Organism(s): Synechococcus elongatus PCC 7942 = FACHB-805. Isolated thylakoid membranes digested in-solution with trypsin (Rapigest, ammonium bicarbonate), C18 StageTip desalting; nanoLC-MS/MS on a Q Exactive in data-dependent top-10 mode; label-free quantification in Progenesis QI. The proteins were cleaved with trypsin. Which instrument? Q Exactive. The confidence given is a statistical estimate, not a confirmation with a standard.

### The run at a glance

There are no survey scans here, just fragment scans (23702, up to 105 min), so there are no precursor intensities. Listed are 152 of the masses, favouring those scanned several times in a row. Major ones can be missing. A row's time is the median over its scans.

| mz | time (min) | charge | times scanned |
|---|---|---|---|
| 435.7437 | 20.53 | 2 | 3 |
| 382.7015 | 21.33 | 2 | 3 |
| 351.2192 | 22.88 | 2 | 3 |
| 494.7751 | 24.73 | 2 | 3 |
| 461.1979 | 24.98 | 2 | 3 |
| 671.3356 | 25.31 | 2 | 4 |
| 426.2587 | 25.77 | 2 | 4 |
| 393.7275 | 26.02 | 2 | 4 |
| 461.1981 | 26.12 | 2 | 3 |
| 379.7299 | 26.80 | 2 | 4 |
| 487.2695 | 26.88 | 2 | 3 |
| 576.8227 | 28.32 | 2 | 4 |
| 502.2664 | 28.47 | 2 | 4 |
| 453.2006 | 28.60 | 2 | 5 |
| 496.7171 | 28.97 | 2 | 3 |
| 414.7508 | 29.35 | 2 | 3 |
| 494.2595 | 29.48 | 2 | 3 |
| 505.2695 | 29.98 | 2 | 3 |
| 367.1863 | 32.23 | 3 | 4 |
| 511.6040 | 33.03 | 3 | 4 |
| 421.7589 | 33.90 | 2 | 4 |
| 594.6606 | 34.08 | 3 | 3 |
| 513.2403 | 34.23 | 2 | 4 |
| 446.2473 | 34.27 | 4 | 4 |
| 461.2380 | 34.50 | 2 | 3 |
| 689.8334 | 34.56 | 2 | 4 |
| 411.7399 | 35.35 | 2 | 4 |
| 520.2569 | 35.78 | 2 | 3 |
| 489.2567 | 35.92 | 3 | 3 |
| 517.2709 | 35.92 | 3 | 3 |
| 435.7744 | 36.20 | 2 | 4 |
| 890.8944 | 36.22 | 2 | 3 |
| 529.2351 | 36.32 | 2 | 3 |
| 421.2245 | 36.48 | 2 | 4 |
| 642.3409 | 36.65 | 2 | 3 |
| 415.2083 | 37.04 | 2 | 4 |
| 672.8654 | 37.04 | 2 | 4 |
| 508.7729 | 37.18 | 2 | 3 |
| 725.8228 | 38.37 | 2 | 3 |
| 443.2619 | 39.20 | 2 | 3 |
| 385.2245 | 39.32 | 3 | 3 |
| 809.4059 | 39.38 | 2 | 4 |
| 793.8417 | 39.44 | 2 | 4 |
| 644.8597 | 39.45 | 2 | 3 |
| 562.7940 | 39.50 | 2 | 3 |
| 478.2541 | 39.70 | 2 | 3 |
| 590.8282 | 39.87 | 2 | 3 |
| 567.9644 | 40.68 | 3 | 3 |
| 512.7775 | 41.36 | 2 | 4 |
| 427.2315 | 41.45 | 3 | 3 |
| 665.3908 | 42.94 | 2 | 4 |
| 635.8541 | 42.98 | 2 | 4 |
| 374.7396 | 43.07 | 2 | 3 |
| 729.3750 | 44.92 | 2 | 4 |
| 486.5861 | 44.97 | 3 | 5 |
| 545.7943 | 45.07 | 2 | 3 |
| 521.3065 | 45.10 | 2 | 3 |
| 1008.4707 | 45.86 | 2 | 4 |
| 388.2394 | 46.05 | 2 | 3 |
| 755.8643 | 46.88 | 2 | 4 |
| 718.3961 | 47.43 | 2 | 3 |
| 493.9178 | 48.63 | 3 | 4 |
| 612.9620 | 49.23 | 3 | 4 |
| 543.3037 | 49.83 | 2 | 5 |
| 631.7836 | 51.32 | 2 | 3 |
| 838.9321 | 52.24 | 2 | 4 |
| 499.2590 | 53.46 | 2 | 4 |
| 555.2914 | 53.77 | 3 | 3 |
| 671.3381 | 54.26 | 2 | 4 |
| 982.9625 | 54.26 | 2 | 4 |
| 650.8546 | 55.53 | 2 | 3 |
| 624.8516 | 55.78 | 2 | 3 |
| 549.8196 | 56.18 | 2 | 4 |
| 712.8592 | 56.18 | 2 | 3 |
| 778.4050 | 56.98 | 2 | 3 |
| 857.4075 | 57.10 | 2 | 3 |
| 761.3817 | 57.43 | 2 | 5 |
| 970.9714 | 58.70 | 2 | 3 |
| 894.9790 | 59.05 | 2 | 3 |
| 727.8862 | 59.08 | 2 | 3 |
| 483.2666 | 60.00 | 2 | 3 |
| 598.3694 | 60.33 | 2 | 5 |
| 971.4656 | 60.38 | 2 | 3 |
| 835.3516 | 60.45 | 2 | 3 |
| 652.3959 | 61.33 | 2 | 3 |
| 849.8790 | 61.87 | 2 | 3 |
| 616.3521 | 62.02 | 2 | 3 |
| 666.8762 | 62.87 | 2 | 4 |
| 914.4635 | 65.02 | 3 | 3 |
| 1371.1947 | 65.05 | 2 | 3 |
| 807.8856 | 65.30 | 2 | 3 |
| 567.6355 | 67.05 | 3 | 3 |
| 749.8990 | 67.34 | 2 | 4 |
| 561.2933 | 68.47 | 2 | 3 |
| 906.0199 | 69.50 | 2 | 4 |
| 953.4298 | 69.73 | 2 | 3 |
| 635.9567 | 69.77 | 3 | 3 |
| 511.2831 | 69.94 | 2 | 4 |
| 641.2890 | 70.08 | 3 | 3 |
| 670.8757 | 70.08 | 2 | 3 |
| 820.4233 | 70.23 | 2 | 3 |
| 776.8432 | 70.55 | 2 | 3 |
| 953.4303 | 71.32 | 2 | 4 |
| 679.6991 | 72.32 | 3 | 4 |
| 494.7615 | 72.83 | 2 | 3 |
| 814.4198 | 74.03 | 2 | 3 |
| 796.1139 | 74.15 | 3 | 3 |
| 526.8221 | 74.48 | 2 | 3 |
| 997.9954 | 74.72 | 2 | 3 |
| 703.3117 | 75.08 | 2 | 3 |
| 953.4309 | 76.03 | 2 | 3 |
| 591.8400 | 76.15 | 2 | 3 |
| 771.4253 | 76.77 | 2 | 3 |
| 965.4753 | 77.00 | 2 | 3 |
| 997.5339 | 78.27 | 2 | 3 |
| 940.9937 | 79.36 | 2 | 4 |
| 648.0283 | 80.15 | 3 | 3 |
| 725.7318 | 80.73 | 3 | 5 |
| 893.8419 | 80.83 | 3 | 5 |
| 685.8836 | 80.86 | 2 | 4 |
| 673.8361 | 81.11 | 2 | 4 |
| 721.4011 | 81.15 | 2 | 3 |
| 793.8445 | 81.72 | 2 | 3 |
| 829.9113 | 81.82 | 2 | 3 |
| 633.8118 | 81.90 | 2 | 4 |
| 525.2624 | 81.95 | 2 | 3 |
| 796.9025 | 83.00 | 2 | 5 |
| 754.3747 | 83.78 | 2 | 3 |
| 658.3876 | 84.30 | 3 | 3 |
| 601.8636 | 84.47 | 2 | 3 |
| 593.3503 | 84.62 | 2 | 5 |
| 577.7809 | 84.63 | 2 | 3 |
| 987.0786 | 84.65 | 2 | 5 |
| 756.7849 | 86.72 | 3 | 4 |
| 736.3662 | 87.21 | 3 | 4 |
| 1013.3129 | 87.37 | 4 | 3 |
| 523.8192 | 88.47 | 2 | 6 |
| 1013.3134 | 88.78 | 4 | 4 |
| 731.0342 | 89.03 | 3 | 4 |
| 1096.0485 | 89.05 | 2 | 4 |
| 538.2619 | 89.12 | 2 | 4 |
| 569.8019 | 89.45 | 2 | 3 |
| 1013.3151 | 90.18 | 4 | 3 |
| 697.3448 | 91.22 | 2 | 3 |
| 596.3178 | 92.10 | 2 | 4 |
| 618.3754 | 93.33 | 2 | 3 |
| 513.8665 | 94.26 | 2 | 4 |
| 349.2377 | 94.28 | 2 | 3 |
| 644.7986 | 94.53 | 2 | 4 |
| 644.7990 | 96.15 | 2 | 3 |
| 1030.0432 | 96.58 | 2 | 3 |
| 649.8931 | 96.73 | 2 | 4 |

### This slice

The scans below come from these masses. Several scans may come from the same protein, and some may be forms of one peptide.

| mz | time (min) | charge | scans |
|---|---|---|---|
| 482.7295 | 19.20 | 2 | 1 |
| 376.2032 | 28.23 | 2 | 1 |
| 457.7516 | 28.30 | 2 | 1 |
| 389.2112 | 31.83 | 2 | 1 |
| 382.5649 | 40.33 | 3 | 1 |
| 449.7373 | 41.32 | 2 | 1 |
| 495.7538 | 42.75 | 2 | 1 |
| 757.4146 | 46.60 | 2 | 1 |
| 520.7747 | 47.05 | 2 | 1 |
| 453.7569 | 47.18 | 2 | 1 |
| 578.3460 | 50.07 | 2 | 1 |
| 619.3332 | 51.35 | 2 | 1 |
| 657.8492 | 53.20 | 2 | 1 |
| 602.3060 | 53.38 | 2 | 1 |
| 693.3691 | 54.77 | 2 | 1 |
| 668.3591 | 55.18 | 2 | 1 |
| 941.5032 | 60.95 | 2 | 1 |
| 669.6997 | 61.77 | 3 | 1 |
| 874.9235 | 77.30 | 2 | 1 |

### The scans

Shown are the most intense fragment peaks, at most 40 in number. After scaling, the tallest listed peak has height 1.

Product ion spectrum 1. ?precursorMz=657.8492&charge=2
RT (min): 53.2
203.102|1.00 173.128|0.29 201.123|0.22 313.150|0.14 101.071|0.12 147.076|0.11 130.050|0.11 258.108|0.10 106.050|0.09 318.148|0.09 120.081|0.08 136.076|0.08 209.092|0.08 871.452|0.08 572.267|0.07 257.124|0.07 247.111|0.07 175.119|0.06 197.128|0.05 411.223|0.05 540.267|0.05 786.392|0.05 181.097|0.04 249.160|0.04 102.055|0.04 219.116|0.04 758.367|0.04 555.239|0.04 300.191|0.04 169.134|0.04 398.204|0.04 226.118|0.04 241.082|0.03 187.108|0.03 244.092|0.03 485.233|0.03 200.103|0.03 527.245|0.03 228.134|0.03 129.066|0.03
Top candidate: TVVSGAENLIQPS [0.99]
From: peptidylprolyl isomerase (Q54759)
Fragment ions: immonium Q = 101.071, immonium E = 102.055, y1 = 106.050, GA internal = 129.066, a2 = 173.128, VS internal = 187.108, b2 = 201.123, y2 = 203.102, QP internal = 226.118, NL internal = 228.134, EN internal = 244.092, GAE internal = 258.108, b3 = 300.191, y3-H2O = 313.150, b8 = 758.367, b9 = 871.452

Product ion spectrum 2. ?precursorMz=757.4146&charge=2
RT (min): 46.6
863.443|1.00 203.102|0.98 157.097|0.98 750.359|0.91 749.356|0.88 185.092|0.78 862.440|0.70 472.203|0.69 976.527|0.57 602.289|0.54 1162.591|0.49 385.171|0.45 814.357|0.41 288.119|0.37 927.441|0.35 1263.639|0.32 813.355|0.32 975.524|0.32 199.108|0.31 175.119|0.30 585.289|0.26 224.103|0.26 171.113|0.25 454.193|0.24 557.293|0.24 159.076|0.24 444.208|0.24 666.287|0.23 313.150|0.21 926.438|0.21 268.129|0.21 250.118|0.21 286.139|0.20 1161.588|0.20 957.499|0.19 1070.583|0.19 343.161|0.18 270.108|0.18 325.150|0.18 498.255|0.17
Against scan 1, this peptide measures about 199.13 Da heavier. The peaks in common include scan 1's y2. Moved by the same mass: scan 1's b8 to 957.499 (b10 here), b9 to 1070.583 (b11 here).
Top candidate: KATVVSGAENLIQPS [0.60]
From: peptidylprolyl isomerase (Q54759), if the peptide is right
Fragment ions: y2-H2O = 185.092, y2 = 203.102, y3-H2O = 313.150, b10 = 957.499, b11 = 1070.583

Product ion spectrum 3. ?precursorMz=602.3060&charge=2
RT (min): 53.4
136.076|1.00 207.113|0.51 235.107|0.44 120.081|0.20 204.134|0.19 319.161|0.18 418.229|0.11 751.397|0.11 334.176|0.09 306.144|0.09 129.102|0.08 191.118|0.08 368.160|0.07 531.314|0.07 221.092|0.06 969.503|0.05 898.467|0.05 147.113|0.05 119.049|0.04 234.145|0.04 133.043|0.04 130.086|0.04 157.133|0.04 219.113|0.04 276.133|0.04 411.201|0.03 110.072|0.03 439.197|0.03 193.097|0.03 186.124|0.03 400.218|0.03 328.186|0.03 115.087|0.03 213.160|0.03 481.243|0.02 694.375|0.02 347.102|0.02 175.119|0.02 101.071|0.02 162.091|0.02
Top candidate: YAAFGYLVDGK [0.99]
From: peptidylprolyl isomerase (Q54759)
Fragment ions: immonium F = 120.081, y1-H2O = 129.102, y1-NH3 = 130.086, immonium Y = 136.076, y1 = 147.113, y2-H2O = 186.124, AF-CO internal = 191.118, GY-CO internal = 193.097, y2 = 204.134, a2 = 207.113, LV internal = 213.160, AF internal = 219.113, GY internal = 221.092, b2 = 235.107, AFG internal = 276.133, b3 = 306.144, y3 = 319.161, LVD internal = 328.186, GYL internal = 334.176, FGY internal = 368.160, y4-H2O = 400.218, y4 = 418.229, AFGY internal = 439.197, FGYL internal = 481.243, y5 = 531.314, y6 = 694.375, y7 = 751.397, y8 = 898.467, y9 = 969.503

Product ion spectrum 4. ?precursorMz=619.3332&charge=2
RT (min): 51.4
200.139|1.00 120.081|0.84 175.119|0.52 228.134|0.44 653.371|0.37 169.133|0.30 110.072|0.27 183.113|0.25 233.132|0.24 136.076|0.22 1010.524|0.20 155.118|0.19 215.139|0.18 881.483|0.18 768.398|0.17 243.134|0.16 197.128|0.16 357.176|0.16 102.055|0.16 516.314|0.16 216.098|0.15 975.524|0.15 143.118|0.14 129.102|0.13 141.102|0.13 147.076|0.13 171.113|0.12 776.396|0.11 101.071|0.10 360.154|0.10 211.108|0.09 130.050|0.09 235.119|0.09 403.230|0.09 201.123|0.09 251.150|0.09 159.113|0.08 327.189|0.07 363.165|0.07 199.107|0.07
Top candidate: NLELDHLLDR [0.99]
From: ATPase (Synpcc7942_0947, Q31PP2)
Fragment ions: immonium E = 102.055, immonium H = 110.072, y1 = 175.119, a2 = 200.139, b2-NH3 = 211.108, LE-CO internal = 215.139, b2 = 228.134, LE internal = 243.134, HL internal = 251.150, y5^2 = 327.189, b3 = 357.176, y3 = 403.230, y4 = 516.314, y5 = 653.371, y6 = 768.398, y7 = 881.483, y8 = 1010.524

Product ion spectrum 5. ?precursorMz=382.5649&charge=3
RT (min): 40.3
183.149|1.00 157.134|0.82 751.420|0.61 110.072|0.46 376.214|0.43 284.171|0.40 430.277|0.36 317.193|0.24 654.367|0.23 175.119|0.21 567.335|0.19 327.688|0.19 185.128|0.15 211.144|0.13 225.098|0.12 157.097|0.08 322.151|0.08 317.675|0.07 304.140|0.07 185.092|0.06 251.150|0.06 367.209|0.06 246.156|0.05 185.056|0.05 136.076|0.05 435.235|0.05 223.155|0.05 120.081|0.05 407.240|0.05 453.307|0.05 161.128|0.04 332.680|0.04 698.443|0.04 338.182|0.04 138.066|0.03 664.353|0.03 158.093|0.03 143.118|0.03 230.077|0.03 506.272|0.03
Top candidate: ALPIPSHLAAR [0.99]
From: ATPase (Synpcc7942_0947, Q31PP2)
Fragment ions: immonium H = 110.072, PS-CO internal = 157.097, a2 = 157.134, y1-NH3 = 158.093, y1 = 175.119, LP-CO internal = 183.149, PS internal = 185.092, b2 = 185.128, LP internal = 211.144, HL-CO internal = 223.155, SH internal = 225.098, y2 = 246.156, HL internal = 251.150, y5^2 = 284.171, PSH-H2O internal = 304.140, y3 = 317.193, PSH internal = 322.151, y6^2 = 327.688, SHL internal = 338.182, y7-H2O^2 = 367.209, y7^2 = 376.214, y4 = 430.277, IPSH internal = 435.235, PSHLA internal = 506.272, y5 = 567.335, y6 = 654.367, y7 = 751.420

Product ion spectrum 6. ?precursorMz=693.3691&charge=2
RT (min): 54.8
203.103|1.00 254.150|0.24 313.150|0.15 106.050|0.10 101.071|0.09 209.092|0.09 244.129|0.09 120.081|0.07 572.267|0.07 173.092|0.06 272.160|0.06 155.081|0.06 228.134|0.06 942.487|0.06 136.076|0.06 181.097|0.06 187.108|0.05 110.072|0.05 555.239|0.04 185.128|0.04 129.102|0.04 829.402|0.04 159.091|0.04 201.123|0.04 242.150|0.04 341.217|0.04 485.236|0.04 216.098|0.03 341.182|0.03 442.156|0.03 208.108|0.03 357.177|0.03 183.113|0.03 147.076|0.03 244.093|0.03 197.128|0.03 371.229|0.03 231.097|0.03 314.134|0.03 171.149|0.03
Compared with scan 1, this peptide measures about 71.04 Da heavier. Recurring here: scan 1's y1 and y2. Moved by the same mass: scan 1's b2 to 272.160 (b3 here), b3 to 371.229 (b4 here), b8 to 829.402 (b9 here), b9 to 942.487 (b10 here).
Top candidate: ATVVSGAENLIQPS [0.99]
From: peptidylprolyl isomerase (Q54759)
Fragment ions: immonium Q = 101.071, y1 = 106.050, b2-H2O = 155.081, b2 = 173.092, TV-H2O internal = 183.113, VS internal = 187.108, TV internal = 201.123, y2 = 203.103, SGA internal = 216.098, NL internal = 228.134, IQ internal = 242.150, EN internal = 244.093, VSG internal = 244.129, b3-H2O = 254.150, b3 = 272.160, y3-H2O = 313.150, y3-NH3 = 314.134, NLI internal = 341.217, ENL internal = 357.177, b4 = 371.229, b9 = 829.402, b10 = 942.487

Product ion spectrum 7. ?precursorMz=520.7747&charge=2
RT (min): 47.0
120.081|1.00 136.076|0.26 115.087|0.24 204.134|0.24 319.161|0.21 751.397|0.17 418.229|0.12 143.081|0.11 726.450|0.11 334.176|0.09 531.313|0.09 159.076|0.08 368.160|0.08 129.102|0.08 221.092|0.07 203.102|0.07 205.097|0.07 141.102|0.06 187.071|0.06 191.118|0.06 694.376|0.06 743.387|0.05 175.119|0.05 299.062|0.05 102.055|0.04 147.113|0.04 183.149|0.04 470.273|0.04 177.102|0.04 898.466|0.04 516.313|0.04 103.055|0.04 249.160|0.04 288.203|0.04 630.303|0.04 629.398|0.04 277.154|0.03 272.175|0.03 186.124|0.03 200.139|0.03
Relative to scan 3, the neutral mass is about 163.06 Da lighter. Recurring here: scan 3's y1, y2, y3, y4, y5, y6, y7 and y8. Shifted by that mass: that scan's b3 to 143.081 (b2 here).
Top candidate: AAFGYLVDGK [0.99]
From: peptidylprolyl isomerase (Q54759)
Fragment ions: a2 = 115.087, immonium F = 120.081, y1-H2O = 129.102, immonium Y = 136.076, b2 = 143.081, y1 = 147.113, FG-CO internal = 177.102, y2-H2O = 186.124, y2 = 204.134, FG internal = 205.097, GY internal = 221.092, YL-CO internal = 249.160, YL internal = 277.154, y3 = 319.161, GYL internal = 334.176, FGY internal = 368.160, y4 = 418.229, y5 = 531.313, y6 = 694.376, y7 = 751.397, y8 = 898.466

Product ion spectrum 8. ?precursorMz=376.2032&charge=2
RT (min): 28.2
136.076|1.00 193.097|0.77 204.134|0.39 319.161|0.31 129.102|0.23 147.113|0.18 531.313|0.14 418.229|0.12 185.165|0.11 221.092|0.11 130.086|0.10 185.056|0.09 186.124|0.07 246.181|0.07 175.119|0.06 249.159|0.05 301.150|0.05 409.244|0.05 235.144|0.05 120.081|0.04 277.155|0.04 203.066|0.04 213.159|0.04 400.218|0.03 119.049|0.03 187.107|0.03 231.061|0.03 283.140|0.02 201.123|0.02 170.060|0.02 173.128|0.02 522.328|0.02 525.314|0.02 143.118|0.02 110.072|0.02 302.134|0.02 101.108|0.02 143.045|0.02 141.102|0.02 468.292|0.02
Relative to scan 7, the neutral mass is about 289.14 Da lighter. Shared peaks include scan 7's y1, y2, y3, y4 and y5.
Top candidate: GYLVDGK [0.99]
From: peptidylprolyl isomerase (Q54759)
Fragment ions: immonium K = 101.108, y1-H2O = 129.102, y1-NH3 = 130.086, immonium Y = 136.076, y1 = 147.113, LV-CO internal = 185.165, y2-H2O = 186.124, y2-NH3 = 187.107, a2 = 193.097, y2 = 204.134, LV internal = 213.159, b2 = 221.092, YL-CO internal = 249.159, YL internal = 277.155, y3-H2O = 301.150, y3-NH3 = 302.134, y3 = 319.161, y4-H2O = 400.218, y4 = 418.229, y5 = 531.313

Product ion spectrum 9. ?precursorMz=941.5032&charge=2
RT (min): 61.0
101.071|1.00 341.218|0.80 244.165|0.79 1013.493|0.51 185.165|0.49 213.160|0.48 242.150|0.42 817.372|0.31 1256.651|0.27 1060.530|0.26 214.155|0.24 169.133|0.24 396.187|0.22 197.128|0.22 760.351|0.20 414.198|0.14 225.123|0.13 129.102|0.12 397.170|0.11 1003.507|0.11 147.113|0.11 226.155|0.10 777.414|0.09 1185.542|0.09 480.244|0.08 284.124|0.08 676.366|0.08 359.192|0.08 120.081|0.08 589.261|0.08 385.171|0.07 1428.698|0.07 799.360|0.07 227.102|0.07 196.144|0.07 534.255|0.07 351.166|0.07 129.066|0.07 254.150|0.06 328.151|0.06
Top candidate: VLQIGDPVGPETGFIDPK [0.99]
From: peptidylprolyl isomerase (Q54759)
Fragment ions: immonium Q = 101.071, immonium F = 120.081, y1-H2O = 129.102, y1 = 147.113, PV-CO internal = 169.133, a2 = 185.165, PV internal = 197.128, b2 = 213.160, LQ-CO internal = 214.155, y2-H2O = 226.155, PE internal = 227.102, LQ internal = 242.150, y2 = 244.165, PVG internal = 254.150, GPE internal = 284.124, PET internal = 328.151, b3 = 341.218, y3 = 359.192, GPET internal = 385.171, QIGD internal = 414.198, PVGPE internal = 480.244, y6 = 676.366, y7 = 777.414, y9 = 1003.507, y10 = 1060.530, y12 = 1256.651, y14 = 1428.698

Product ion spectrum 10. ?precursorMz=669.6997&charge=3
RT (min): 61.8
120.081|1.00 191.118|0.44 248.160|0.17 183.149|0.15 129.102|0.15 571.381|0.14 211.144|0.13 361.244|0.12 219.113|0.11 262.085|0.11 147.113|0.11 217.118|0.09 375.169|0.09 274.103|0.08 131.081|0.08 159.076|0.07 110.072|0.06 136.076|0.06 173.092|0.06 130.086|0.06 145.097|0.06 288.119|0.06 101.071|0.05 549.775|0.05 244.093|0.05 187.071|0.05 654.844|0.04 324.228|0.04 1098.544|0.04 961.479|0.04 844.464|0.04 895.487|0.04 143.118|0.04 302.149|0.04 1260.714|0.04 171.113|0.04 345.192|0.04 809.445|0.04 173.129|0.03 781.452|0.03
Top candidate: M(ox)NLLPLPIHSGQAWLGSR at M+1 [0.65]
From: ATPase (Synpcc7942_0947, Q31PP2), if the peptide is right
Fragment ions: immonium Q = 101.071, immonium H = 110.072, b2 = 262.085, y3-NH3 = 302.149, y6^2 = 345.192, b3 = 375.169, y10^2 = 549.775, y12^2 = 654.844, y9 = 961.479, y10 = 1098.544

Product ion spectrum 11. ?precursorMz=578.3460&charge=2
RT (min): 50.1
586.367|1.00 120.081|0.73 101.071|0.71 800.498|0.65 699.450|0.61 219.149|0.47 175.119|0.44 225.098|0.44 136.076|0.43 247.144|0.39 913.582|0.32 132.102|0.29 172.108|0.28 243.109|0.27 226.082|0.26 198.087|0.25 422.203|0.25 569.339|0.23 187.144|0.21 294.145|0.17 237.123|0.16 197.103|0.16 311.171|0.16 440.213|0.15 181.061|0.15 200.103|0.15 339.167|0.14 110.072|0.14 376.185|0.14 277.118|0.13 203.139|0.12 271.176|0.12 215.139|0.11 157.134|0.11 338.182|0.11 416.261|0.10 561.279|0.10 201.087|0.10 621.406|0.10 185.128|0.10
Top candidate: QNLTLGLQIR [0.99]
From: ATPase (Synpcc7942_0947, Q31PP2)
Fragment ions: a1 = 101.071, y1 = 175.119, LT-CO internal = 187.144, LT internal = 215.139, b2-H2O = 225.098, b2-NH3 = 226.082, b2 = 243.109, y2-NH3 = 271.176, b3-H2O = 338.182, b3-NH3 = 339.167, y3 = 416.261, b4-NH3 = 440.213, precursor-H2O^2 = 569.339, y5 = 586.367, y6 = 699.450, y7 = 800.498, y8 = 913.582

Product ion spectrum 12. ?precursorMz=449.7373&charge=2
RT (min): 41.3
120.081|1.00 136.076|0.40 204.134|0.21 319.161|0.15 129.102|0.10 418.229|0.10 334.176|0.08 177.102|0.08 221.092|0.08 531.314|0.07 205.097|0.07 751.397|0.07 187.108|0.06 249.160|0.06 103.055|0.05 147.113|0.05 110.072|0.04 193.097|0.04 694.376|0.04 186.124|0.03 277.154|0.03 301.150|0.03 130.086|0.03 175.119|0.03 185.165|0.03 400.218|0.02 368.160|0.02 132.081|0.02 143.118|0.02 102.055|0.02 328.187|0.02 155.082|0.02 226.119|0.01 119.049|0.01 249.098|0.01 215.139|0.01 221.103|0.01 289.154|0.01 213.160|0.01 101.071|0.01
Compared with scan 7, the neutral mass is about 142.07 Da lighter. Recurring here: that scan's y1, y2, y3, y4, y5, y6 and y7.
Top candidate: FGYLVDGK [0.99]
From: peptidylprolyl isomerase (Q54759)
Fragment ions: immonium F = 120.081, y1-H2O = 129.102, y1-NH3 = 130.086, immonium Y = 136.076, y1 = 147.113, a2 = 177.102, LV-CO internal = 185.165, y2-H2O = 186.124, y2-NH3 = 187.108, GY-CO internal = 193.097, y2 = 204.134, b2 = 205.097, LV internal = 213.160, GY internal = 221.092, YL-CO internal = 249.160, YL internal = 277.154, y3-H2O = 301.150, y3 = 319.161, LVD internal = 328.187, GYL internal = 334.176, b3 = 368.160, y4-H2O = 400.218, y4 = 418.229, y5 = 531.314, y6 = 694.376, y7 = 751.397

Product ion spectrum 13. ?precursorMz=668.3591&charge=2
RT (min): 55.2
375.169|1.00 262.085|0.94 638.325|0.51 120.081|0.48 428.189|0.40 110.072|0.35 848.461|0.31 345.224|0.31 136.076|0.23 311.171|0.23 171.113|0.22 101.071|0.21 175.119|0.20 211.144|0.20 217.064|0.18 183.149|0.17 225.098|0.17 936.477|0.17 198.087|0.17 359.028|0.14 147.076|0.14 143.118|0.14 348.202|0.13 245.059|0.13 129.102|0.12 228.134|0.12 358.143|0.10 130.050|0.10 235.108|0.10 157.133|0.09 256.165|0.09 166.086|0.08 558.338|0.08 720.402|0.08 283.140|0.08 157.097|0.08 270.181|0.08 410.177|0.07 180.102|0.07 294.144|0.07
Top candidate: M(ox)NLLPLPIHSGQ [0.99]
From: ATPase (Synpcc7942_0947, Q31PP2)
Fragment ions: immonium Q = 101.071, immonium H = 110.072, y1-NH3 = 130.050, y1 = 147.076, LP-CO internal = 183.149, b2-CH4SO = 198.087, LP internal = 211.144, HS internal = 225.098, NL internal = 228.134, b2-NH3 = 245.059, b2 = 262.085, b3-CH4SO = 311.171, PIH internal = 348.202, b3-NH3 = 358.143, b3 = 375.169, y4-H2O = 410.177, y4 = 428.189, PLPIH internal = 558.338, y6 = 638.325, y8 = 848.461

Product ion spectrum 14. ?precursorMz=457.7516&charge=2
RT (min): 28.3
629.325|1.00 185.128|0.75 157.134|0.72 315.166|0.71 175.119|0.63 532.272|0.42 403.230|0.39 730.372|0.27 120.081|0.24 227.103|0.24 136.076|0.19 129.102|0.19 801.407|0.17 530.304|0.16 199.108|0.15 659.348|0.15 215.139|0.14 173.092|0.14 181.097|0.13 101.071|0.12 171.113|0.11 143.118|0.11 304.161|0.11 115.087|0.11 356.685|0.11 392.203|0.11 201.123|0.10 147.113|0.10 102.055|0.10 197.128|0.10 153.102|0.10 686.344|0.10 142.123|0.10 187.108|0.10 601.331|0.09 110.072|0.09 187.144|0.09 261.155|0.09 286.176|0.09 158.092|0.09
Top candidate: LATPEVER [0.99]
From: ATPase (Synpcc7942_0947, Q31PP2)
Fragment ions: immonium E = 102.055, a2 = 157.134, y1-NH3 = 158.092, TP-CO internal = 171.113, AT internal = 173.092, y1 = 175.119, TP-H2O internal = 181.097, b2 = 185.128, TP internal = 199.108, PE internal = 227.103, b3 = 286.176, y2 = 304.161, y5^2 = 315.166, y6-H2O^2 = 356.685, y7-H2O^2 = 392.203, y3 = 403.230, y4 = 532.272, y5 = 629.325, y6 = 730.372, y7 = 801.407

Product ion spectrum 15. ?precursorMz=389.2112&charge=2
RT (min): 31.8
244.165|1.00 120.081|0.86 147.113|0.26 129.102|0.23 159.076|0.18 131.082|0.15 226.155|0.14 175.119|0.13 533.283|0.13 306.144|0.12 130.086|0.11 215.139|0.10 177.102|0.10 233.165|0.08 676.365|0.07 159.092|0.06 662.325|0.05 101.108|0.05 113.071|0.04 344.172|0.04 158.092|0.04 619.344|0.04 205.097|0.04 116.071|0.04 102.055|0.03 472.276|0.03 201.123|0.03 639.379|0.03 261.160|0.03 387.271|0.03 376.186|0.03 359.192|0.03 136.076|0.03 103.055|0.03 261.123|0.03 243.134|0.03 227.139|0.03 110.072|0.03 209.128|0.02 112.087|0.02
Against scan 9, this peptide measures about 1104.58 Da lighter. The peaks in common include that scan's y1, y2, y3 and y6.
Top candidate: TGFIDPK [0.99]
From: peptidylprolyl isomerase (Q54759)
Fragment ions: immonium K = 101.108, immonium F = 120.081, y1-H2O = 129.102, y1-NH3 = 130.086, a2 = 131.082, y1 = 147.113, b2 = 159.076, GF-CO internal = 177.102, GF internal = 205.097, y2-H2O = 226.155, y2-NH3 = 227.139, FI-CO internal = 233.165, y2 = 244.165, FI internal = 261.160, b3 = 306.144, y3 = 359.192, FID internal = 376.186, y4 = 472.276, y5 = 619.344, y6 = 676.365

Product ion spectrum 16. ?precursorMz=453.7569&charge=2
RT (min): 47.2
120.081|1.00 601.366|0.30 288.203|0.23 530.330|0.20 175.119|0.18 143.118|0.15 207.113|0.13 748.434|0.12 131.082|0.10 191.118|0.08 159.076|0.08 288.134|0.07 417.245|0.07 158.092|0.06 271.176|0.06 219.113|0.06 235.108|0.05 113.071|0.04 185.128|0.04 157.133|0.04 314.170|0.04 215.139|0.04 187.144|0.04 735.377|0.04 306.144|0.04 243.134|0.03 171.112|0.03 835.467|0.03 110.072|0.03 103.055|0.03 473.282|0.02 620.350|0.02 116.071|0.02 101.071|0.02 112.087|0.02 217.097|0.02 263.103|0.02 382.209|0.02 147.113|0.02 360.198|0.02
Top candidate: ASFALELR [0.99]
From: ATPase (Synpcc7942_0947, Q31PP2)
Fragment ions: immonium R-NH3 = 112.087, immonium F = 120.081, a2 = 131.082, AL-CO internal = 157.133, y1-NH3 = 158.092, b2 = 159.076, y1 = 175.119, AL internal = 185.128, FA-CO internal = 191.118, SF-CO internal = 207.113, LE-CO internal = 215.139, SF-H2O internal = 217.097, FA internal = 219.113, SF internal = 235.108, LE internal = 243.134, y2-NH3 = 271.176, b3-H2O = 288.134, y2 = 288.203, b3 = 306.144, ALE internal = 314.170, y3 = 417.245, y4 = 530.330, y5 = 601.366, y6 = 748.434, y7 = 835.467
Probably mixed in: GIDFLQGR, charge 2, m/z 453.25; its peaks: b2 = 171.112, y3 = 360.198, y4 = 473.282, y5 = 620.350, y6 = 735.377

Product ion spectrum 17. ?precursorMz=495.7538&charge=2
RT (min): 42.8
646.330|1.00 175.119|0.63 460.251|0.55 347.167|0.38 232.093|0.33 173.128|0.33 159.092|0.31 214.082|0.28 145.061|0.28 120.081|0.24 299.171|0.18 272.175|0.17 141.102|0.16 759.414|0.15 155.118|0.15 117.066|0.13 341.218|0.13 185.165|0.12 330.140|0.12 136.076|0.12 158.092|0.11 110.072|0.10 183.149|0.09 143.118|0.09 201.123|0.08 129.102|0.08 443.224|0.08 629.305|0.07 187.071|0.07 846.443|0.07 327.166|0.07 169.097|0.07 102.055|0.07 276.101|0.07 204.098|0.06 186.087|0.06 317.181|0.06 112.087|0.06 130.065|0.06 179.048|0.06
Top candidate: SGSIWLGDR [0.99]
From: ATPase (Synpcc7942_0947, Q31PP2)
Fragment ions: immonium R-NH3 = 112.087, a2 = 117.066, b2 = 145.061, y1-NH3 = 158.092, immonium W = 159.092, SI-CO internal = 173.128, y1 = 175.119, SI internal = 201.123, a3 = 204.098, b3-H2O = 214.082, b3 = 232.093, b4-H2O = 327.166, y3-NH3 = 330.140, y3 = 347.167, y4-NH3 = 443.224, y4 = 460.251, y5-NH3 = 629.305, y5 = 646.330, y6 = 759.414, y7 = 846.443

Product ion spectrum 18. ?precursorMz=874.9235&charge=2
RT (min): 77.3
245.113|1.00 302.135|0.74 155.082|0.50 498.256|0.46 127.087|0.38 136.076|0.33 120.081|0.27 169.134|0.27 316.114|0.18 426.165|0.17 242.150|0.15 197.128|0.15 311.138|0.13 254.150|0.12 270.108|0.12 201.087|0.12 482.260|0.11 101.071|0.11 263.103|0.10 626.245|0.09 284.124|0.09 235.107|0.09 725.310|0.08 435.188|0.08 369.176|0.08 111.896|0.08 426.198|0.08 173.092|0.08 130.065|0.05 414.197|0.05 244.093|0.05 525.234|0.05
Top candidate: AEDFYVLQIGDPVGPE [0.90]
From: peptidylprolyl isomerase (Q54759)
Fragment ions: immonium Q = 101.071, immonium F = 120.081, GP-CO internal = 127.087, immonium Y = 136.076, GP internal = 155.082, PV-CO internal = 169.134, a2 = 173.092, PV internal = 197.128, b2 = 201.087, DF-CO internal = 235.107, LQ internal = 242.150, y2 = 245.113, PVG internal = 254.150, DF internal = 263.103, GDP internal = 270.108, y3-H2O = 284.124, y3 = 302.135, FY internal = 311.138, b3 = 316.114, GDPV internal = 369.176, QIGD internal = 414.197, DFY internal = 426.165, y5 = 498.256, DFYV internal = 525.234, b5 = 626.245, b6 = 725.310

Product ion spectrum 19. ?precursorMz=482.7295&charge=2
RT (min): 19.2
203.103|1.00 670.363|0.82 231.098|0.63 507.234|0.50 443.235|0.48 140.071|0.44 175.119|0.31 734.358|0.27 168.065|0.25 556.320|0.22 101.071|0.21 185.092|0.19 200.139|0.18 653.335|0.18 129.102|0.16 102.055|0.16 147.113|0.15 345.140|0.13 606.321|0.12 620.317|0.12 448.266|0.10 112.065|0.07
Top candidate: TENLGM(ox)QR [0.99]
From: ATPase (Synpcc7942_0947, Q31PP2)
Fragment ions: immonium Q = 101.071, immonium E = 102.055, y1 = 175.119, a2 = 203.103, b2 = 231.098, b3 = 345.140, y4-CH4SO = 443.235, y4 = 507.234, y5-CH4SO = 556.320, y5 = 620.317, y6-CH4SO = 670.363, y6 = 734.358

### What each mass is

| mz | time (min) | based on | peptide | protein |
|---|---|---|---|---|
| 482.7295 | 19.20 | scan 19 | TENLGM(ox)QR | ATPase (Q31PP2) |
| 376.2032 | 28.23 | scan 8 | GYLVDGK | peptidylprolyl isomerase (Q54759) |
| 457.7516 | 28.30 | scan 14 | LATPEVER | ATPase (Q31PP2) |
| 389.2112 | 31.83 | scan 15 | TGFIDPK | peptidylprolyl isomerase (Q54759) |
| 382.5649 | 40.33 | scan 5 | ALPIPSHLAAR | ATPase (Q31PP2) |
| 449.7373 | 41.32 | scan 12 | FGYLVDGK | peptidylprolyl isomerase (Q54759) |
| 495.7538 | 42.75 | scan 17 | SGSIWLGDR | ATPase (Q31PP2) |
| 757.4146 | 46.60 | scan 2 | KATVVSGAENLIQPS (uncertain) | peptidylprolyl isomerase (Q54759), if the peptide is right |
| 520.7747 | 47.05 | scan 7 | AAFGYLVDGK | peptidylprolyl isomerase (Q54759) |
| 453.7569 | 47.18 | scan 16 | ASFALELR | ATPase (Q31PP2) |
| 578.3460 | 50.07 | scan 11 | QNLTLGLQIR | ATPase (Q31PP2) |
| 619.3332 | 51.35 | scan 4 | NLELDHLLDR | ATPase (Q31PP2) |
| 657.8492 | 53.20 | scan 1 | TVVSGAENLIQPS | peptidylprolyl isomerase (Q54759) |
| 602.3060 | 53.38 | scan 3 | YAAFGYLVDGK | peptidylprolyl isomerase (Q54759) |
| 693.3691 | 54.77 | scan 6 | ATVVSGAENLIQPS | peptidylprolyl isomerase (Q54759) |
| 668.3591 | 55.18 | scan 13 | M(ox)NLLPLPIHSGQ | ATPase (Q31PP2) |
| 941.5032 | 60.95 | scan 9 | VLQIGDPVGPETGFIDPK | peptidylprolyl isomerase (Q54759) |
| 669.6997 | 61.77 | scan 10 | M(ox)NLLPLPIHSGQAWLGSR at M+1 (uncertain) | ATPase (Q31PP2), if the peptide is right |
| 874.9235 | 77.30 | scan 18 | AEDFYVLQIGDPVGPE | peptidylprolyl isomerase (Q54759) |

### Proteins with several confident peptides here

- Scans 1, 3, 6, 7, 8, 9, 12, 15 and 18: 9 peptides of peptidylprolyl isomerase (Q54759). These scans cover residues 234-256, 338-348 and 363-376 of its 376 residues. Scan 2 may belong here too.
- Scans 4, 5, 11, 13, 14, 16, 17 and 19: 8 peptides of ATPase (Synpcc7942_0947, Q31PP2). These scans cover residues 2-9, 60-68, 97-106, 123-132, 242-253, 260-270, 284-291 and 300-307 of its 355 residues. Scan 10 may belong here too.